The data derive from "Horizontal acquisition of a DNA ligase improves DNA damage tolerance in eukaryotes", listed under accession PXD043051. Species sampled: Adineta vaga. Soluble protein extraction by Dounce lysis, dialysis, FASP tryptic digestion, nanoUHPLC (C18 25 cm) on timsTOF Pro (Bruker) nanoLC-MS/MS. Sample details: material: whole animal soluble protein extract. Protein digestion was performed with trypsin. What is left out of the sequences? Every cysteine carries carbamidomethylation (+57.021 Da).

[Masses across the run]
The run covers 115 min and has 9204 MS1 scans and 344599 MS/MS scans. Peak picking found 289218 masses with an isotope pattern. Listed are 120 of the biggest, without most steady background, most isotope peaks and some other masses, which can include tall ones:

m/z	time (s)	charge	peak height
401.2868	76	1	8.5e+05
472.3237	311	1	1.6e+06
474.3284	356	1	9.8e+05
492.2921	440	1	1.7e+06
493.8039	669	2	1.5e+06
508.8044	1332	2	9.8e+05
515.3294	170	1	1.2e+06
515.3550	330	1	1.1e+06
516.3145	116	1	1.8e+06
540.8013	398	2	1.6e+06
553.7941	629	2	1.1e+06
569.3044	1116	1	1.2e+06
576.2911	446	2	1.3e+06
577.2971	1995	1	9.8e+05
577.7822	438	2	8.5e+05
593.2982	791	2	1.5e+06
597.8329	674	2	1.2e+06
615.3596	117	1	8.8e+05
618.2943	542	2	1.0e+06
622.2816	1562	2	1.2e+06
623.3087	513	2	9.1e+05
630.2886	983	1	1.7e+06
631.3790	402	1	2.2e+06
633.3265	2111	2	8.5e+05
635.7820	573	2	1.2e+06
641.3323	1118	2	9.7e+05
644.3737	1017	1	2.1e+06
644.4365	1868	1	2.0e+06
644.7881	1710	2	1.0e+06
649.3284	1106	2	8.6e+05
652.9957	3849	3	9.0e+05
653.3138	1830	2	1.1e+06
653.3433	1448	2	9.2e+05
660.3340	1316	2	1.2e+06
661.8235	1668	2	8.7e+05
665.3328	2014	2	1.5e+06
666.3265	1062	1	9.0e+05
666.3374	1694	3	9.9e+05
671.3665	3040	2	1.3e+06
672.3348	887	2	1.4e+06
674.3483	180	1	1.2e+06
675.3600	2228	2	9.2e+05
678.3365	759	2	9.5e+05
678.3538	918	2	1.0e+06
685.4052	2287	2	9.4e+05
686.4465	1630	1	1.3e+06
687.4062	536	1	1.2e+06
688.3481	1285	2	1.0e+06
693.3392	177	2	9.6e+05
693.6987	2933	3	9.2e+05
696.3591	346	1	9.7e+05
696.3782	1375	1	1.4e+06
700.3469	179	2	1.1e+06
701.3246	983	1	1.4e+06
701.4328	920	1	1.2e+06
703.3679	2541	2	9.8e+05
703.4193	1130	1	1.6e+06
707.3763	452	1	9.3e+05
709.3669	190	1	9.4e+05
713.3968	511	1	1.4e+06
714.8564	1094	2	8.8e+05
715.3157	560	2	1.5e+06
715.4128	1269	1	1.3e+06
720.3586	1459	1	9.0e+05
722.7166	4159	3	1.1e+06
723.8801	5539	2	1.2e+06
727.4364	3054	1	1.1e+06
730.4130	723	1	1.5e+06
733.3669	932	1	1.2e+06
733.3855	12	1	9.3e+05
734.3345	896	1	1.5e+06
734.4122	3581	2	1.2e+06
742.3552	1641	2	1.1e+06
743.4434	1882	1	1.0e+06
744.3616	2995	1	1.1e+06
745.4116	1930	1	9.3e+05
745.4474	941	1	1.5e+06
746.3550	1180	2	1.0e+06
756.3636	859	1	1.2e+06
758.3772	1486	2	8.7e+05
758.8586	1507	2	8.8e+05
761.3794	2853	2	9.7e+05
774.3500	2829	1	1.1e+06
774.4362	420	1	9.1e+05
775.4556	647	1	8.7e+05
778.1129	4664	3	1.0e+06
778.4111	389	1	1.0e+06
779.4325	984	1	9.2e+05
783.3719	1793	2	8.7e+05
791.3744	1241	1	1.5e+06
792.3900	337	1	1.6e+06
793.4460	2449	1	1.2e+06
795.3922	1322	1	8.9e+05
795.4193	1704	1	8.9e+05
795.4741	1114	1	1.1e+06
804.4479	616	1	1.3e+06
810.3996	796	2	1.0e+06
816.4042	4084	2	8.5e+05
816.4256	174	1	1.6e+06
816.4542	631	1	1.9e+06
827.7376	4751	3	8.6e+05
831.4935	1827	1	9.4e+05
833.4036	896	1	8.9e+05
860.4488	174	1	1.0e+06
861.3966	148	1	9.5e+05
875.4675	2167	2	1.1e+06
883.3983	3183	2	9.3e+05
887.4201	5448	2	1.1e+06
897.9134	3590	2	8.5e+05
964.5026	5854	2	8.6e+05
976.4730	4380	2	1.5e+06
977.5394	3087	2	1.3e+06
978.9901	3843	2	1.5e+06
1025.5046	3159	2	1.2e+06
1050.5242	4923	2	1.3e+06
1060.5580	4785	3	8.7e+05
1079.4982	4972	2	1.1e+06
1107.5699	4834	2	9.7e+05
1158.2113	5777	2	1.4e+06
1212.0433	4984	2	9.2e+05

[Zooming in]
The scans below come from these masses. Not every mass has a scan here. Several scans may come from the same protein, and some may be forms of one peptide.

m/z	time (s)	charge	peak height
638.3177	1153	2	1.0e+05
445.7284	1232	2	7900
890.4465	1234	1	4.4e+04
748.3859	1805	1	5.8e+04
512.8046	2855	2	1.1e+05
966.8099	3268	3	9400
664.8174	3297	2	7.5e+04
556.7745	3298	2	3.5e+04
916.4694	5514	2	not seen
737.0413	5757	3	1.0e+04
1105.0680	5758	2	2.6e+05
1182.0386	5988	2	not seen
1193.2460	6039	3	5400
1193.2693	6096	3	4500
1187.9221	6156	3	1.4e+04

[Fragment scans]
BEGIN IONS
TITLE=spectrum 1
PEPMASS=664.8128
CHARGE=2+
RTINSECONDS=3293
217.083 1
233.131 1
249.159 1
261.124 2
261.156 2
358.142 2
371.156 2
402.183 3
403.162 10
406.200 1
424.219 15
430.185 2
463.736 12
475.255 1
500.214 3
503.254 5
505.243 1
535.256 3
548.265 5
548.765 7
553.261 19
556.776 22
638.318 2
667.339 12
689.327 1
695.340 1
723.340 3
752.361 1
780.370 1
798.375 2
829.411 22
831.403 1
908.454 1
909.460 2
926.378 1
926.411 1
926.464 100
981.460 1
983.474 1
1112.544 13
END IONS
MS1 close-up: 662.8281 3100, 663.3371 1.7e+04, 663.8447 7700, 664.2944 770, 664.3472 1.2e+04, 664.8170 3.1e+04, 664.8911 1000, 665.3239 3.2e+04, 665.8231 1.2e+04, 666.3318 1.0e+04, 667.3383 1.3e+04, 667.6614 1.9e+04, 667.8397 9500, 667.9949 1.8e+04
Annotated peaks:
261.156 → y_3 +GGK
424.219 → y_4 +Y
553.261 → y_5 +E
829.411 → y_7 +YI
926.464 → y_8 +P
463.736 → y_8++
1112.544 → y_9 +W
556.776 → y_9++
217.083 → b_2 +SE
403.162 → b_3 +W
500.214 → b_4 +P
535.256 → y_5-H2O
406.200 → y_7-H2O++
908.454 → y_8-H2O
548.265 → y_9-NH3++
233.131 → int PY-CO
261.124 → int PY
503.254 → int PYIE
723.340 → int PYIEYG
548.765 → y_9-NH3++ iso1
Best match: SEWPYIEYGGK (confidence 99%)

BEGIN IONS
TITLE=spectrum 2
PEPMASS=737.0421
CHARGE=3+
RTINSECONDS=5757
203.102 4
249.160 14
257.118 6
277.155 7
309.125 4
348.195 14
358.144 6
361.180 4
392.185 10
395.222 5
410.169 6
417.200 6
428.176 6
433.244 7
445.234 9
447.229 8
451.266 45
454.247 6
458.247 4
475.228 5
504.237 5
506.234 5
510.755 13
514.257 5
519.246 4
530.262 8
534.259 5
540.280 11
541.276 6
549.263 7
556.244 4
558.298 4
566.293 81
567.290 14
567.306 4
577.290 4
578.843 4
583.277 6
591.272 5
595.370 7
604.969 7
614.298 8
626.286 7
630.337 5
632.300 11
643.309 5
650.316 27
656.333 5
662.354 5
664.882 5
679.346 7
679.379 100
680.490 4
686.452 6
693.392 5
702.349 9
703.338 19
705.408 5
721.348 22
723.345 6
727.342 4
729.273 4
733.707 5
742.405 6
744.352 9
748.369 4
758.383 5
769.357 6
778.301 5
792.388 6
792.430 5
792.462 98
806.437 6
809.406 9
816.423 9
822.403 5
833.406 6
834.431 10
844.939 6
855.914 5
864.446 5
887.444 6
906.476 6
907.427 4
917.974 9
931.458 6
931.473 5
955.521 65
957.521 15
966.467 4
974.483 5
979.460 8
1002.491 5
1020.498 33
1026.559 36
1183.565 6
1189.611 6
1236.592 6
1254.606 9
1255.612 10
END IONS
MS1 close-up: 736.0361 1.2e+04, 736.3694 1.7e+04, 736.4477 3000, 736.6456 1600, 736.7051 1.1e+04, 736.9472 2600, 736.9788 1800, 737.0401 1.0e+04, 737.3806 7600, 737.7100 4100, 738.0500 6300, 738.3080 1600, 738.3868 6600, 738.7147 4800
Annotated peaks:
451.266 → y_3 +YIR
566.293 → y_4 +D
679.379 → y_5 +L
792.462 → y_6 +L
955.521 → y_7 +Y
1026.559 → y_8 +A
1189.611 → y_9 +Y
277.155 → b_2 +YL
650.316 → b_6
721.348 → b_7 +A
834.431 → b_8 +L
1020.498 → b_10 +AD
1183.565 → b_11 +Y
1254.606 → b_12 +A
549.263 → y_4-NH3
662.354 → y_5-NH3
679.346 → y_11-H2O++
864.446 → y_15-NH3++
447.229 → b_4-H2O
504.237 → b_5-H2O
632.300 → b_6-H2O
703.338 → b_7-H2O
816.423 → b_8-H2O
1002.491 → b_10-H2O
1236.592 → b_12-H2O
249.160 → a_2
806.437 → a_8
1255.612 → b_12 iso1
Best match: YLTSGQALADYAYLLDYIR (confidence 99%)

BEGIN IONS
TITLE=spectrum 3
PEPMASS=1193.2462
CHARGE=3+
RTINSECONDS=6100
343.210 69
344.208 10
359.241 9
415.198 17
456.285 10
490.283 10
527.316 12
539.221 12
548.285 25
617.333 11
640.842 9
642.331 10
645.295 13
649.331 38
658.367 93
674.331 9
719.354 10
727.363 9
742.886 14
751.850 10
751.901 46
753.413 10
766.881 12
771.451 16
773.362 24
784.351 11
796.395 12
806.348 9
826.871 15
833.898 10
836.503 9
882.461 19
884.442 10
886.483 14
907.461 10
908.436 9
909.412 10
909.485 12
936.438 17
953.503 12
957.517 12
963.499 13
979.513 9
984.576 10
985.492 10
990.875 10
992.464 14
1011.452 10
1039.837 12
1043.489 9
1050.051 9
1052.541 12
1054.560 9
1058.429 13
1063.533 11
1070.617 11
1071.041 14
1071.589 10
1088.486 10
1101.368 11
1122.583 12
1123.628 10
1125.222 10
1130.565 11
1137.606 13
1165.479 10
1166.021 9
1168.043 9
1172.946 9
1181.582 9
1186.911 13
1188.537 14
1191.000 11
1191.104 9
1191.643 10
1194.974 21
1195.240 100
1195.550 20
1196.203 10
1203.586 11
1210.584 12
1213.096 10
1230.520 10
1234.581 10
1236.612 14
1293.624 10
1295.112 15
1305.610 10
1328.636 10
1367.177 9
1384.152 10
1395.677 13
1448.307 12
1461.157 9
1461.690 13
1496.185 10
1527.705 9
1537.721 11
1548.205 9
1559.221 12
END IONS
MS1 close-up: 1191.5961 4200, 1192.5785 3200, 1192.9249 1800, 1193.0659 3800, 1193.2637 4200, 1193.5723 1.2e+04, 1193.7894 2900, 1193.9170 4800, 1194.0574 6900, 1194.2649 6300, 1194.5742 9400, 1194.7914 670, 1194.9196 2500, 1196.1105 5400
Annotated peaks:
343.210 → y_3 +PAR
490.283 → y_4 +F
658.367 → y_6 +PA
771.451 → y_7 +L
886.483 → y_8 +D
957.517 → y_9 +A
1070.617 → y_10 +L
751.901 → y_14++
963.499 → y_17++ +YPY
642.331 → b_5
773.362 → b_6 +M
936.438 → b_7 +Y
1537.721 → b_13
742.886 → y_14-H2O++
908.436 → a_7
617.333 → int PTSFLA
Best match: NWLLDMYGNIAM(ox)VDYPYPTSFLADLPAFPAR (confidence 85%); else other (confidence 15%)

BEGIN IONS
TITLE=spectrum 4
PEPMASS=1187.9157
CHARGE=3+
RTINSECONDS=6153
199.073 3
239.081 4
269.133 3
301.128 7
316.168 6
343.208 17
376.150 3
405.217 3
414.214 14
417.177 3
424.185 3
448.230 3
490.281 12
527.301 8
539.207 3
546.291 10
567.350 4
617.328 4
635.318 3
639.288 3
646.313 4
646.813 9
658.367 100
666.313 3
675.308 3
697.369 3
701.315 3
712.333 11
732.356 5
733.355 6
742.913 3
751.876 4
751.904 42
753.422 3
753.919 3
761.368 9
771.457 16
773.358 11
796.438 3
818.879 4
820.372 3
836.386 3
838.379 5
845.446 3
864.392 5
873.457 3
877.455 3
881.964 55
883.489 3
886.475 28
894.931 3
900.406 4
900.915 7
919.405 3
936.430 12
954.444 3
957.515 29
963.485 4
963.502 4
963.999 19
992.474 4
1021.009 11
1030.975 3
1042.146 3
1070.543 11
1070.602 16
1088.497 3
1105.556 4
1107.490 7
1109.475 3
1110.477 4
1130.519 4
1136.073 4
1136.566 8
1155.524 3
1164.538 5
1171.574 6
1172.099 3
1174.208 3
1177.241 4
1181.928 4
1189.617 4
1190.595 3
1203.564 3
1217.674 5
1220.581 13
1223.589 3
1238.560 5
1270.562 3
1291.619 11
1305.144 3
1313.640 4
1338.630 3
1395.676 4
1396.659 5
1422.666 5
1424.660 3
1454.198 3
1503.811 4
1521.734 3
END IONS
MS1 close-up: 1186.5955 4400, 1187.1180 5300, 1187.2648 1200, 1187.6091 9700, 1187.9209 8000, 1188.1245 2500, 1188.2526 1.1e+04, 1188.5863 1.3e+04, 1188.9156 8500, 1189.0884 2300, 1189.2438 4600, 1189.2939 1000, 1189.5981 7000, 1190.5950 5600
Compared with scan 3, this peptide measures about 15.99 Da lighter. The peaks in common include that scan's y_4, y_6, y_7, y_8, y_9, y_10, y_14++ and y_17++. Shifted by that mass: scan 3's b_13 to 1521.734.
Annotated peaks:
343.208 → y_3 +PAR
490.281 → y_4 +F
658.367 → y_6 +PA
771.457 → y_7 +L
886.475 → y_8 +D
957.515 → y_9 +A
1070.602 → y_10 +L
1217.674 → y_11 +F
751.904 → y_14++ +PTS
881.964 → y_16++ +PY
963.502 → y_17++ +Y
1021.009 → y_18++ +D
1070.543 → y_19++ +V
1136.073 → y_20++ +M
1171.574 → y_21++ +A
1313.640 → y_24++ +GNI
301.128 → b_2 +NW
414.214 → b_3 +L
527.301 → b_4 +L
773.358 → b_6 +DM
936.430 → b_7 +Y
1107.490 → b_9 +GN
1220.581 → b_10 +I
1291.619 → b_11 +A
1422.666 → b_12 +M
1521.734 → b_13 +V
742.913 → y_14-H2O++
873.457 → y_16-NH3++
1305.144 → y_24-NH3++
919.405 → b_7-NH3
1203.564 → b_10-NH3
1181.928 → prec-H2O+++
316.168 → int IAM
376.150 → int DYP
424.185 → int YPY
546.291 → int PTSFL
617.328 → int PTSFLA
1136.566 → y_20++ iso1
Best match: NWLLDMYGNIAMVDYPYPTSFLADLPAFPAR (confidence 99%)

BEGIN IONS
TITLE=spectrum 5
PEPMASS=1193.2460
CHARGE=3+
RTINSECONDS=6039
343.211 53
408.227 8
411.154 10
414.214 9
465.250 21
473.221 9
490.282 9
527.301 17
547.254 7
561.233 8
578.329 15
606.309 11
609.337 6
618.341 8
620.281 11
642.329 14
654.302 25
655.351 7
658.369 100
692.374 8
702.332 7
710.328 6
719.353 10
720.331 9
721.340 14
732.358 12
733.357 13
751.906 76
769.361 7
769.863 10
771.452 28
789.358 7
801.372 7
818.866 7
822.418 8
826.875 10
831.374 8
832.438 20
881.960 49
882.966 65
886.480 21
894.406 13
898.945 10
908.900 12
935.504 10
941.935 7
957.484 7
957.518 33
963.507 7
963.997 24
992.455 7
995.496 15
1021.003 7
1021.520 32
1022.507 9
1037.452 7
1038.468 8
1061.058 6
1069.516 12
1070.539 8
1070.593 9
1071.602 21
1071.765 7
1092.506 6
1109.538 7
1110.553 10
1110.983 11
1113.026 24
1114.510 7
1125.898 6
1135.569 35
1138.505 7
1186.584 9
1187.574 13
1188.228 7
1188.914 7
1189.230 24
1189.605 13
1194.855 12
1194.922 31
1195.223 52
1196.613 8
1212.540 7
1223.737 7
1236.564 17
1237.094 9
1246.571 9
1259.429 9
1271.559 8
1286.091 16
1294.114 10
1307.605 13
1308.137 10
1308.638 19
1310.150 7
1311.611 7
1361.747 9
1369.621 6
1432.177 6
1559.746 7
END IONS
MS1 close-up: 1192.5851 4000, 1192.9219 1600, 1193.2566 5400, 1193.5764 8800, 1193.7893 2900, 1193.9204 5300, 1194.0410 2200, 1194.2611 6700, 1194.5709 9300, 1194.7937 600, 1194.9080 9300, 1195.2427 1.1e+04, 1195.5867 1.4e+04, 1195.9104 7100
The same precursor as scan 3. A modification may sit on another residue here, which would move the fragments between the two sites. The peaks in common include scan 3's y_4, y_6, y_7, y_8, y_9, y_10, y_14++ and y_17++.
Annotated peaks:
343.211 → y_3 +PAR
490.282 → y_4 +F
658.369 → y_6 +PA
771.452 → y_7 +L
886.480 → y_8 +D
957.518 → y_9 +A
1070.593 → y_10 +L
609.337 → y_11++ +F
751.906 → y_14++ +PTS
881.960 → y_16++ +PY
963.507 → y_17++ +Y
1021.003 → y_18++ +D
1070.539 → y_19++ +V
414.214 → b_3 +NWL
527.301 → b_4 +L
642.329 → b_5 +D
789.358 → b_6 +M(ox)
1236.564 → b_10
1307.605 → b_11 +A
1187.574 → prec-NH3+++
Best match: NWLLDM(ox)YGNIAMVDYPYPTSFLADLPAFPAR (confidence 99%)

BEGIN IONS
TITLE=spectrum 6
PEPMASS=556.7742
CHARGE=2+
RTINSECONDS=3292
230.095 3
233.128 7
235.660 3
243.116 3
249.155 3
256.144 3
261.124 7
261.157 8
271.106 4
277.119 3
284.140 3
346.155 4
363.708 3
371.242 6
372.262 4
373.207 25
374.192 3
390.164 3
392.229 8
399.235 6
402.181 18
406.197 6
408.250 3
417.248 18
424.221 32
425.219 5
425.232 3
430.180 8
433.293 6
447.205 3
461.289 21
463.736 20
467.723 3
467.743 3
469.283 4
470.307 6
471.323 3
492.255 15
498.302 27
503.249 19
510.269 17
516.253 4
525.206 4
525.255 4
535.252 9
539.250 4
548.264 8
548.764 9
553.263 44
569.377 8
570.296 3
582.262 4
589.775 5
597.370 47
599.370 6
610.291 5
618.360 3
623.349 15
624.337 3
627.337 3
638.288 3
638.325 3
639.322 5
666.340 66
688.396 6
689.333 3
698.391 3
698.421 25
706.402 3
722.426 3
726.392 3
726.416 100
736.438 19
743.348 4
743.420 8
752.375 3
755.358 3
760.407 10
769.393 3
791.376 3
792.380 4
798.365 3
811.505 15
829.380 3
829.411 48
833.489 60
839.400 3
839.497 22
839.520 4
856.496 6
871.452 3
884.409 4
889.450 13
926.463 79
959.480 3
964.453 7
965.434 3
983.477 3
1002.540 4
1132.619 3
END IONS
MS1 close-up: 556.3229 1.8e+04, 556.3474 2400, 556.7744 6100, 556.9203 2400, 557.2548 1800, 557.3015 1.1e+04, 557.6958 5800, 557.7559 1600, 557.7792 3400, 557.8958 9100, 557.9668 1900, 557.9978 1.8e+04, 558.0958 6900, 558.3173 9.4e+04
Relative to scan 1, this peptide measures about 216.08 Da lighter. The two peak together, so the shorter may have broken off the longer in the ion source. Recurring here: that scan's y_3, y_4, y_5, y_7, y_8 and y_8++. Shifted by that mass: scan 1's b_4 to 284.140 (b_2 here).
Annotated peaks:
261.157 → y_3 +GGK
424.221 → y_4 +Y
553.263 → y_5 +E
829.411 → y_7 +YI
926.463 → y_8 +P
463.736 → y_8++
284.140 → b_2 +WP
447.205 → b_3 +Y
689.333 → b_5 +IE
535.252 → y_5-H2O
256.144 → a_2
548.264 → prec-NH3++
406.197 → int YIE
503.249 → int PYIE
548.764 → prec-NH3++ iso1
Best match: WPYIEYGGK (confidence 99%)

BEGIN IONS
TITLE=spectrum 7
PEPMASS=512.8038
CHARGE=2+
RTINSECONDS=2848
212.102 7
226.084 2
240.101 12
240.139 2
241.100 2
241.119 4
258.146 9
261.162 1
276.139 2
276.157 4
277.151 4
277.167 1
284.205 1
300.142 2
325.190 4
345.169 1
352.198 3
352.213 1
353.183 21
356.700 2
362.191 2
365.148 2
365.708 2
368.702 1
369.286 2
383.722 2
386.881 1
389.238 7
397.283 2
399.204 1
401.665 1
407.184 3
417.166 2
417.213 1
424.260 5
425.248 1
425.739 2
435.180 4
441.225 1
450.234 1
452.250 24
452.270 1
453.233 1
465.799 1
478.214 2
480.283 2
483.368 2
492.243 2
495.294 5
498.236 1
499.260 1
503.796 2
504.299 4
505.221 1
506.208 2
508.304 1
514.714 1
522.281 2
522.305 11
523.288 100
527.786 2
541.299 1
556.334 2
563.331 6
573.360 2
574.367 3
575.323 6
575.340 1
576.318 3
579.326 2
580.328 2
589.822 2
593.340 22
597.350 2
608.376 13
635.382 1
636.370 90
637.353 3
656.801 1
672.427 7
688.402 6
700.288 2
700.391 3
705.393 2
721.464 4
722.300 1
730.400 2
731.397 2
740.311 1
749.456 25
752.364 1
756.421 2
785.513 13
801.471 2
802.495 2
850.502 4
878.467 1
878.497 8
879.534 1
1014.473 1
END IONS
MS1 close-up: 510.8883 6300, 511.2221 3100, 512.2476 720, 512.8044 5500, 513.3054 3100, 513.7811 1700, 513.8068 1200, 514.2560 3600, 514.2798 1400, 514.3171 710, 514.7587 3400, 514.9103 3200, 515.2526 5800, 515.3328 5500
Annotated peaks:
276.157 → y_2 +EK
389.238 → y_3 +I
573.360 → y_5 +AL
672.427 → y_6 +V
785.513 → y_7 +I
240.101 → b_2 +QE(-h2o)
353.183 → b_3 +I
452.250 → b_4 +V
523.288 → b_5 +A
636.370 → b_6 +L
749.456 → b_7 +I
878.497 → b_8 +E
258.146 → y_2-H2O
556.334 → y_5-NH3
212.102 → a_2
325.190 → a_3
495.294 → a_5
608.376 → a_6
721.464 → a_7
850.502 → a_8
503.796 → prec-H2O++
397.283 → int IVAL
Best match: QE(-h2o)IVALIEK (confidence 85%); else other (confidence 15%)

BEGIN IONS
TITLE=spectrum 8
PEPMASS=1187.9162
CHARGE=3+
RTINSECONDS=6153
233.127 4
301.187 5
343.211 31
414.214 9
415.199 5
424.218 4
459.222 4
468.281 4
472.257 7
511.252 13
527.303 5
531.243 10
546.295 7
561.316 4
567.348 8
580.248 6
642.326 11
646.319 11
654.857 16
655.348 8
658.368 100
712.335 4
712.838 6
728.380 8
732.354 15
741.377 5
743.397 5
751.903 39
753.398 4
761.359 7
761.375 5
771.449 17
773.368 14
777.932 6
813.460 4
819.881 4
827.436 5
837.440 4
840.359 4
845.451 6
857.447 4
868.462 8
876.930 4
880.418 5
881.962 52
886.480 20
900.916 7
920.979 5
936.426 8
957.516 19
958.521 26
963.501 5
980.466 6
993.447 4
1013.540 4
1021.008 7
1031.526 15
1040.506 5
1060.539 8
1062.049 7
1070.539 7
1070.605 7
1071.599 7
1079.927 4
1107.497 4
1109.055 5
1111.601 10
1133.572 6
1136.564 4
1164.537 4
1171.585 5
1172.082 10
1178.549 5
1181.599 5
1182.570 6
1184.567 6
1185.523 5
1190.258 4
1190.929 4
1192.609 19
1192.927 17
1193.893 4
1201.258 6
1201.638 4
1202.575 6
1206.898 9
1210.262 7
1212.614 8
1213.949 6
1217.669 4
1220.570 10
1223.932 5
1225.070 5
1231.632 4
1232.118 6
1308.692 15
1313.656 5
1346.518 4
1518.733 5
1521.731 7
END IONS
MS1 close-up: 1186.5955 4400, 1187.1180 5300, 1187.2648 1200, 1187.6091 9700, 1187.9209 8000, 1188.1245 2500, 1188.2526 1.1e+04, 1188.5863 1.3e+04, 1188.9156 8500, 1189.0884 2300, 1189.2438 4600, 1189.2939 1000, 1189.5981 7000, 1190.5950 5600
The same precursor as scan 4 and at about the same time. The peaks in common include scan 4's y_11, y_14++, y_16++, y_17++, y_18++, y_19++, y_21++ and y_24++.
Annotated peaks:
343.211 → y_3 +PAR
561.316 → y_5 +AF
658.368 → y_6 +P
771.449 → y_7 +L
886.480 → y_8 +D
957.516 → y_9 +A
1070.605 → y_10 +L
1217.669 → y_11 +F
751.903 → y_14++ +PTS
881.962 → y_16++ +PY
963.501 → y_17++ +Y
1021.008 → y_18++ +D
1070.539 → y_19++ +V
1171.585 → y_21++ +AM
1313.656 → y_24++ +GNI
414.214 → b_3 +NWL
527.303 → b_4 +L
642.326 → b_5 +D
773.368 → b_6 +M
936.426 → b_7 +Y
993.447 → b_8 +G
1107.497 → b_9 +N
1220.570 → b_10 +I
1521.731 → b_13 +AMV
868.462 → y_8-H2O
743.397 → y_14-NH3++
1202.575 → b_10-H2O
459.222 → int PYPT
546.295 → int PTSFL
1071.599 → y_10 iso1
1172.082 → y_21++ iso1
Best match: NWLLDMYGNIAMVDYPYPTSFLADLPAFPAR (confidence 99%)

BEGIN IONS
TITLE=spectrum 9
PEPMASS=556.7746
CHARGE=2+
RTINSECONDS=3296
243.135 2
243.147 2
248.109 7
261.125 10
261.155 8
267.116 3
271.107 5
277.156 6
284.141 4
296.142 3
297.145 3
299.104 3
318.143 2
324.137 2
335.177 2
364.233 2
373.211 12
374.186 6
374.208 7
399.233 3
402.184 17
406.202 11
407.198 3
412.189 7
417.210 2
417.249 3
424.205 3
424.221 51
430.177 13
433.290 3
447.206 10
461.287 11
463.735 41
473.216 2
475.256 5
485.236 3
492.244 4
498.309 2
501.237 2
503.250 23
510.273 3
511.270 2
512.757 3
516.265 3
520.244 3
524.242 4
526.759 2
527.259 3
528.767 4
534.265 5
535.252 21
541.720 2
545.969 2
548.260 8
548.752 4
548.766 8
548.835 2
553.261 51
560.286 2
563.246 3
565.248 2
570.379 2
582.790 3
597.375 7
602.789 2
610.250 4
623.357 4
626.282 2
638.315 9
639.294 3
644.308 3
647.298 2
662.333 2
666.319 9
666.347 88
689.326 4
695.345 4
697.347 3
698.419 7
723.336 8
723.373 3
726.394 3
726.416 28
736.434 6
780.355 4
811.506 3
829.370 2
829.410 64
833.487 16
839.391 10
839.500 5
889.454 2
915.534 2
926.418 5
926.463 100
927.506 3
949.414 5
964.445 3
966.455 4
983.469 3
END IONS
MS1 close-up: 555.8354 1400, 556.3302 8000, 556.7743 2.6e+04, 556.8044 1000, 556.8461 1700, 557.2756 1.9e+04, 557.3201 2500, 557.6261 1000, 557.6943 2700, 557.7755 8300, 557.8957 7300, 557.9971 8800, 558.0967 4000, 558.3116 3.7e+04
The same precursor as scan 6 and at about the same time. The peaks in common include scan 6's b_3, b_5, y_3, y_4, y_5, y_7, y_8 and y_8++.
Annotated peaks:
261.155 → y_3 +GGK
424.221 → y_4 +Y
553.261 → y_5 +E
666.347 → y_6 +I
829.410 → y_7 +Y
926.463 → y_8 +P
463.735 → y_8++
284.141 → b_2 +WP
447.206 → b_3 +Y
560.286 → b_4 +I
689.326 → b_5 +E
966.455 → b_8 +YGG
243.147 → y_3-H2O
407.198 → y_4-NH3
535.252 → y_5-H2O
406.202 → y_7-H2O++
548.260 → prec-NH3++
243.135 → int IE
261.125 → int PY
277.156 → int YI
374.208 → int PYI
503.250 → int PYIE
666.319 → int PYIEY
723.336 → int PYIEYG
548.766 → prec-NH3++ iso1
Best match: WPYIEYGGK (confidence 99%)

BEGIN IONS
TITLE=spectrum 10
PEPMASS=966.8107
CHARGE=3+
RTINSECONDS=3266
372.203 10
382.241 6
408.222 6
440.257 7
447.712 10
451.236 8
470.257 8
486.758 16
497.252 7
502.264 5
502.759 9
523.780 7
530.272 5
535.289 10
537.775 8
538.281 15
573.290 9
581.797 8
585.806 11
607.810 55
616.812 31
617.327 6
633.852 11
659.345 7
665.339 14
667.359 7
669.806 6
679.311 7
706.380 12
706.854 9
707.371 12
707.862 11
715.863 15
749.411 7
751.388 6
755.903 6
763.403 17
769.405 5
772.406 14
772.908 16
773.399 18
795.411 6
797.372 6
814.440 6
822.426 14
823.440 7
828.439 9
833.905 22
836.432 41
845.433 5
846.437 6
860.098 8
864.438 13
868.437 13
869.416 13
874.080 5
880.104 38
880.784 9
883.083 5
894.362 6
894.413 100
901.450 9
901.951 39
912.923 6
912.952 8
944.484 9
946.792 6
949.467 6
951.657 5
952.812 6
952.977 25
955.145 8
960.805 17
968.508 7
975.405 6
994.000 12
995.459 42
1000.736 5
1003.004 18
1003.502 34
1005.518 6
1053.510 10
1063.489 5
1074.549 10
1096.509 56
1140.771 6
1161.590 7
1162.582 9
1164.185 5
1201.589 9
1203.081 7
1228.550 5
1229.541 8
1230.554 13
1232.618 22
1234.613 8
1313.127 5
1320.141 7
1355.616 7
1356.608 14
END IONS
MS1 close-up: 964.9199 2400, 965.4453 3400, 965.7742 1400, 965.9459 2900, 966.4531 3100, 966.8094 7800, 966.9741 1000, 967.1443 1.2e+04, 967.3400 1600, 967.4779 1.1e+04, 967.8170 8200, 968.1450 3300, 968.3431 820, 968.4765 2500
Annotated peaks:
833.905 → y_14++
869.416 → y_15++ +A
912.923 → y_16++ +S
1201.589 → y_23++
880.104 → y_25+++ +HV
497.252 → b_4
667.359 → b_6 +VA
795.411 → b_8 +GA
1003.502 → b_10 +HA
502.264 → b_10++
1074.549 → b_11 +A
537.775 → b_11++
1161.590 → b_12 +S
1232.618 → b_13 +A
616.812 → b_13++
665.339 → b_14++ +P
706.380 → b_7-H2O
607.810 → b_13-H2O++
769.405 → b_16-H2O++
960.805 → prec-H2O+++
Best match: YPHVVAGAHAASAPILQM(ox)TTPCEAFSR (confidence 90%)

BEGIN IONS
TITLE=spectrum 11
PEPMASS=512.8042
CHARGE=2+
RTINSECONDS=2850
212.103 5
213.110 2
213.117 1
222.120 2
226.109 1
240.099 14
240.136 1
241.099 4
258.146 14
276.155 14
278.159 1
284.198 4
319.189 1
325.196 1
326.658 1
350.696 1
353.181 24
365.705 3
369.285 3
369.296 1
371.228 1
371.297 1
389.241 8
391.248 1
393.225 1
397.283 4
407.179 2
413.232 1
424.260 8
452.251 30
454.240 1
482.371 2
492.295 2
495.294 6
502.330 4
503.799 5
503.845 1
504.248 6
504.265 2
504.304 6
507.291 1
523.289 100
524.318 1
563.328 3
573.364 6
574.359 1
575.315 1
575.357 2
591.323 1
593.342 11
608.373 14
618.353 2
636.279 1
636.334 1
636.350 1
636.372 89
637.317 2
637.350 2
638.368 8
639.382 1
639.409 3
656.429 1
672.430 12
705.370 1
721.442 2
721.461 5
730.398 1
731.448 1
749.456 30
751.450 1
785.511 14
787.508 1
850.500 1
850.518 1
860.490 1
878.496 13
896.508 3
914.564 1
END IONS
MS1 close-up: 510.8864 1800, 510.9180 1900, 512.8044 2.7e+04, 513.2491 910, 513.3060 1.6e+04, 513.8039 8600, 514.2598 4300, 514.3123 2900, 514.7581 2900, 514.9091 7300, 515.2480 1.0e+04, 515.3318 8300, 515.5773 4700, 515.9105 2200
Same precursor as scan 7 and at about the same time. The peaks in common include scan 7's b_6, b_7, b_8, y_2, y_3, y_5, y_6 and y_7.
Annotated peaks:
276.155 → y_2 +EK
389.241 → y_3 +I
502.330 → y_4 +L
573.364 → y_5 +A
672.430 → y_6 +V
785.511 → y_7 +I
240.099 → b_2 +QE(-h2o)
353.181 → b_3 +I
452.251 → b_4 +V
523.289 → b_5 +A
636.372 → b_6 +L
749.456 → b_7 +I
878.496 → b_8 +E
258.146 → y_2-H2O
371.228 → y_3-H2O
618.353 → b_6-H2O
731.448 → b_7-H2O
860.490 → b_8-H2O
212.103 → a_2
424.260 → a_4
495.294 → a_5
608.373 → a_6
721.461 → a_7
850.500 → a_8
503.799 → prec-H2O++
284.198 → int IVA
397.283 → int IVAL
241.099 → b_2 iso1
Best match: QE(-h2o)IVALIEK (confidence 85%); else other (confidence 15%)

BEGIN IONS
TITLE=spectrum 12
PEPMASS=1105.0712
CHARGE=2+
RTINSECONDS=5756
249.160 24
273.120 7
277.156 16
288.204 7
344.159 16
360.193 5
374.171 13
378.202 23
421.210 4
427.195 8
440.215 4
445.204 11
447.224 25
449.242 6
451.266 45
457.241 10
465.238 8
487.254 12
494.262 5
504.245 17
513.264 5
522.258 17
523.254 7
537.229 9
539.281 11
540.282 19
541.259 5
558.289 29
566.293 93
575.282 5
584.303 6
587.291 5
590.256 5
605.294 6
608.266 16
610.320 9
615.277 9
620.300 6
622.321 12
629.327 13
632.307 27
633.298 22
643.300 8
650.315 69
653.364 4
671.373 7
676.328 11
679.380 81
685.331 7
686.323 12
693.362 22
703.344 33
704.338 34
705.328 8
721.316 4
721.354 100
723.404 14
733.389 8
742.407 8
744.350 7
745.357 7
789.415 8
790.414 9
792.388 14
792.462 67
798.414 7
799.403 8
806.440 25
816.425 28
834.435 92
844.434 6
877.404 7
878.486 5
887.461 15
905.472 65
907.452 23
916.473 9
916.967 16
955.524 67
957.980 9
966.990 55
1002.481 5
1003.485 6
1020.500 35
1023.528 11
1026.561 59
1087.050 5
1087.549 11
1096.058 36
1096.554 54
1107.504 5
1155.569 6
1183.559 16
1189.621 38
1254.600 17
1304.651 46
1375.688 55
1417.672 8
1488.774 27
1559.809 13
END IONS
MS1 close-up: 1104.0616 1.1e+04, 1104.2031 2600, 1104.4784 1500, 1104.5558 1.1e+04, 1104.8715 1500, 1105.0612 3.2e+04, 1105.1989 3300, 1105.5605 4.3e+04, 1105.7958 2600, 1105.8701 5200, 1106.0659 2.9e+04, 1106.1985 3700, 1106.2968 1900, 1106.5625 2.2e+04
The same neutral mass as scan 2, at another charge and at about the same time. Shared peaks include that scan's b_12, y_3, y_4, y_5, y_6, y_7, y_8 and y_9.
Annotated peaks:
288.204 → y_2 +IR
451.266 → y_3 +Y
566.293 → y_4 +D
679.380 → y_5 +L
792.462 → y_6 +L
955.524 → y_7 +Y
1026.561 → y_8 +A
1189.621 → y_9 +Y
1304.651 → y_10 +D
1375.688 → y_11 +A
1488.774 → y_12 +L
1559.809 → y_13 +A
844.434 → y_14++ +Q
916.473 → y_16++ +SG
966.990 → y_17++ +T
1023.528 → y_18++ +L
277.156 → b_2 +YL
378.202 → b_3 +T
465.238 → b_4 +S
522.258 → b_5 +G
650.315 → b_6 +Q
721.354 → b_7 +A
834.435 → b_8 +L
905.472 → b_9 +A
1020.500 → b_10 +D
1183.559 → b_11 +Y
1254.600 → b_12 +A
1417.672 → b_13 +Y
907.452 → y_16-H2O++
957.980 → y_17-H2O++
360.193 → b_3-H2O
447.224 → b_4-H2O
504.245 → b_5-H2O
632.307 → b_6-H2O
703.344 → b_7-H2O
816.425 → b_8-H2O
887.461 → b_9-H2O
1002.481 → b_10-H2O
249.160 → a_2
494.262 → a_5
622.321 → a_6
806.440 → a_8
1155.569 → a_11
1096.058 → prec-H2O++
1096.554 → prec-NH3++
273.120 → int SGQ
344.159 → int SGQA
916.967 → y_16++ iso1
Best match: YLTSGQALADYAYLLDYIR (confidence 99%)

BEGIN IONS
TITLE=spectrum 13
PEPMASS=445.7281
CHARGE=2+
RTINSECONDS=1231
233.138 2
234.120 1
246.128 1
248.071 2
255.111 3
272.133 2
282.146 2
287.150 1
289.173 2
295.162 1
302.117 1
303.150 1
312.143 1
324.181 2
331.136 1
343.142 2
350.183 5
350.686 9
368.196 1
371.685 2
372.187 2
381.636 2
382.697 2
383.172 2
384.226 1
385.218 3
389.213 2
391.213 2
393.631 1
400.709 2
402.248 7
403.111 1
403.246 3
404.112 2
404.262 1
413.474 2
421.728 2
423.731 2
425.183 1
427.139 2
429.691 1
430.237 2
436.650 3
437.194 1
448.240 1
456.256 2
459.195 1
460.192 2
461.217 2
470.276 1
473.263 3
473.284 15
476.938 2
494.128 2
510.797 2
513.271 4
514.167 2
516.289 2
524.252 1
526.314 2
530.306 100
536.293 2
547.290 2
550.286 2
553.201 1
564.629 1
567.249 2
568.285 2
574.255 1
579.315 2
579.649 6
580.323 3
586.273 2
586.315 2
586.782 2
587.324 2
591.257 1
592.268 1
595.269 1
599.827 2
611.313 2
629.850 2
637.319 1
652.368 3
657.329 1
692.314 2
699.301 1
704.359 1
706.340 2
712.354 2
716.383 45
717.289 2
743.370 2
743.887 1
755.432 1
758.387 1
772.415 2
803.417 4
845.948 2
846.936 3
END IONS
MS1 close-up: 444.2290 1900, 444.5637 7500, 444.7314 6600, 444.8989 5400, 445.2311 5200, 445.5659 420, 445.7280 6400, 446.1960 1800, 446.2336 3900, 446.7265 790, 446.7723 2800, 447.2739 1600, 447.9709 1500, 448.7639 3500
Annotated peaks:
402.248 → y_3 +INR
473.284 → y_4 +A
530.306 → y_5 +G
716.383 → y_6 +W
803.417 → y_7 +S
272.133 → y_2-NH3
385.218 → y_3-NH3
456.256 → y_4-NH3
350.183 → y_6-NH3++
343.142 → b_3-H2O
Best match: SSWGAINR (confidence 95%)

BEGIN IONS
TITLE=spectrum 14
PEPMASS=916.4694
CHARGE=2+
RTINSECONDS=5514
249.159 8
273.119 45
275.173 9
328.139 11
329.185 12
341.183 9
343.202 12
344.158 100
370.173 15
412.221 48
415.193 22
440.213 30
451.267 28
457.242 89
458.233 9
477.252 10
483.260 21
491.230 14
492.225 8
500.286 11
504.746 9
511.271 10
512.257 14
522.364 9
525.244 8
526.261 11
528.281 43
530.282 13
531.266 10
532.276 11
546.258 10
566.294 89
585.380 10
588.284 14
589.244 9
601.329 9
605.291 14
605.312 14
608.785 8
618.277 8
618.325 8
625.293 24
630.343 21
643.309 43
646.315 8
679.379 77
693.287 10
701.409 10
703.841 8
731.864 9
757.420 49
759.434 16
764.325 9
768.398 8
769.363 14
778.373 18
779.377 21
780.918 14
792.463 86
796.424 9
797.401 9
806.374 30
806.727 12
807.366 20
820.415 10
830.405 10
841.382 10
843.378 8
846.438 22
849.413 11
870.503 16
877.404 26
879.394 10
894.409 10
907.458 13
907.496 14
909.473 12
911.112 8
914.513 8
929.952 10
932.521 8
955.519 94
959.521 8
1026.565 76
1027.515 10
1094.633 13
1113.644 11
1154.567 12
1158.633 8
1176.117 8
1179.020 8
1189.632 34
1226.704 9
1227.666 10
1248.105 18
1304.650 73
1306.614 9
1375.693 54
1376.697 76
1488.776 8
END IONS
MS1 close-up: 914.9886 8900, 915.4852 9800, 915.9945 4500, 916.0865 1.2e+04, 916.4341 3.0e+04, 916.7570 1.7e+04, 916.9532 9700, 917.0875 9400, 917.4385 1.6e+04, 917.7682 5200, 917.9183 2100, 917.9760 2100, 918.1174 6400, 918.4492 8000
Against scan 2, this peptide measures about 377.18 Da lighter. Recurring here: that scan's y_3, y_4, y_5, y_6, y_7, y_8 and y_9. Moved by the same mass: that scan's b_8 to 457.242 (b_5 here), b_10 to 643.309 (b_7 here), b_11 to 806.374 (b_8 here).
Annotated peaks:
451.267 → y_3 +YIR
566.294 → y_4 +D
679.379 → y_5 +L
792.463 → y_6 +L
955.519 → y_7 +Y
1026.565 → y_8 +A
1189.632 → y_9 +Y
1304.650 → y_10 +D
1375.693 → y_11 +A
1488.776 → y_12 +L
273.119 → b_3 +SGQ
344.158 → b_4 +A
457.242 → b_5 +L
528.281 → b_6 +A
643.309 → b_7 +D
806.374 → b_8 +Y
877.404 → b_9 +A
440.213 → b_5-NH3
625.293 → b_7-H2O
500.286 → a_6
778.373 → a_8
849.413 → a_9
907.458 → prec-H2O++
1376.697 → y_11 iso1
Best match: SGQALADYAYLLDYIR (confidence 99%)

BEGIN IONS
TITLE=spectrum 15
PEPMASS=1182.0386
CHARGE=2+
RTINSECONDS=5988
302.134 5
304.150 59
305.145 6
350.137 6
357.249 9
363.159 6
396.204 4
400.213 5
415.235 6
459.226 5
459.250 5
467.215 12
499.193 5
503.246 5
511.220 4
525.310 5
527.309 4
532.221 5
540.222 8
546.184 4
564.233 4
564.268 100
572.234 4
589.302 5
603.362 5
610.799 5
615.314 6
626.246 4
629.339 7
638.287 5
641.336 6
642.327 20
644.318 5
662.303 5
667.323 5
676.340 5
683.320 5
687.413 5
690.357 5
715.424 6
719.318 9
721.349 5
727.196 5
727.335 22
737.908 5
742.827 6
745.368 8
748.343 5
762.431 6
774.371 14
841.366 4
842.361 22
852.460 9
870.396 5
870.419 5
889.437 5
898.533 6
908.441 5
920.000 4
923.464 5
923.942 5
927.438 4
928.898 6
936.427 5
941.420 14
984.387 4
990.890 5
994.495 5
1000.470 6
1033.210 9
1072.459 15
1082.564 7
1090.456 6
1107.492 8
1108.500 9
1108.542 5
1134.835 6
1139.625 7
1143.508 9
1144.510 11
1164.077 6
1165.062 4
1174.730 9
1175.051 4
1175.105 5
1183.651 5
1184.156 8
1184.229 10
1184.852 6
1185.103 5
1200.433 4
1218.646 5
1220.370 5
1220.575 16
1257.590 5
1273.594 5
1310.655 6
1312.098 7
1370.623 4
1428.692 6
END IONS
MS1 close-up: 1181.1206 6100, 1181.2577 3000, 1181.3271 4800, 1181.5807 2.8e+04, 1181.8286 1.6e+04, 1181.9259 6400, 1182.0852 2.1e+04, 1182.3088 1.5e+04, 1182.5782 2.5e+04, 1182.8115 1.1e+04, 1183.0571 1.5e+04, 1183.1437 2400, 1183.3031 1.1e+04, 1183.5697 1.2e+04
Relative to scan 4, the neutral mass is about 1198.66 Da lighter. Recurring here: scan 4's b_7, b_9 and b_10.
Annotated peaks:
304.150 → y_3 +PTS
467.215 → y_4 +Y
564.268 → y_5 +P
727.335 → y_6 +Y
842.361 → y_7 +D
941.420 → y_8 +V
1072.459 → y_9 +M
1143.508 → y_10 +A
1370.623 → y_12 +NI
642.327 → b_5
936.427 → b_7 +MY
1107.492 → b_9 +GN
1220.575 → b_10 +I
396.204 → b_3-H2O
1090.456 → b_9-NH3
1273.594 → b_11-H2O
415.235 → int IAMV
459.226 → int PYPT
1108.500 → b_9 iso1
1144.510 → y_10 iso1
Best match: NWLLDMYGNIAMVDYPYPTS (confidence 99%)

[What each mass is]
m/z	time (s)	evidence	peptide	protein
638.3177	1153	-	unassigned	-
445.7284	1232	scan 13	SSWGAINR	Lysosomal Pro-X carboxypeptidase (A0A814UZ21)
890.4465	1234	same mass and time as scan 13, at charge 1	SSWGAINR	Lysosomal Pro-X carboxypeptidase (A0A814UZ21)
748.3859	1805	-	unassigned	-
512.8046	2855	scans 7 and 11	QE(-h2o)IVALIEK	Lysosomal Pro-X carboxypeptidase (A0A814UZ21)
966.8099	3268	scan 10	YPHVVAGAHAASAPILQM(ox)TTPCEAFSR	Lysosomal Pro-X carboxypeptidase (A0A814UZ21)
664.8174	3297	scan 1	SEWPYIEYGGK	Lysosomal Pro-X carboxypeptidase (A0A814UZ21)
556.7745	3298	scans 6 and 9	WPYIEYGGK	Lysosomal Pro-X carboxypeptidase (A0A814UZ21)
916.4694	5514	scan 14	SGQALADYAYLLDYIR	Lysosomal Pro-X carboxypeptidase (A0A814UZ21)
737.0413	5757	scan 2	YLTSGQALADYAYLLDYIR	Lysosomal Pro-X carboxypeptidase (A0A814UZ21)
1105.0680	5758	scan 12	YLTSGQALADYAYLLDYIR	Lysosomal Pro-X carboxypeptidase (A0A814UZ21)
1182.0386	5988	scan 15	NWLLDMYGNIAMVDYPYPTS	Lysosomal Pro-X carboxypeptidase (A0A814UZ21)
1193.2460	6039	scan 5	NWLLDM(ox)YGNIAMVDYPYPTSFLADLPAFPAR	Lysosomal Pro-X carboxypeptidase (A0A814UZ21)
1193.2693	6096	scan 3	NWLLDMYGNIAM(ox)VDYPYPTSFLADLPAFPAR	Lysosomal Pro-X carboxypeptidase (A0A814UZ21)
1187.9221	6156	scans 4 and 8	NWLLDMYGNIAMVDYPYPTSFLADLPAFPAR	Lysosomal Pro-X carboxypeptidase (A0A814UZ21)

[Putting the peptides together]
- Scans 1, 2, 3, 4, 5, 6, 7, 8, 9, 10, 11, 12, 13, 14 and 15: 9 peptides of Lysosomal Pro-X carboxypeptidase (XAT740_LOCUS22542, A0A814UZ21, Adineta ricciae). These scans cover residues 140-158, 188-214, 233-240, 269-299, 400-410 and 474-482 of its 485 residues.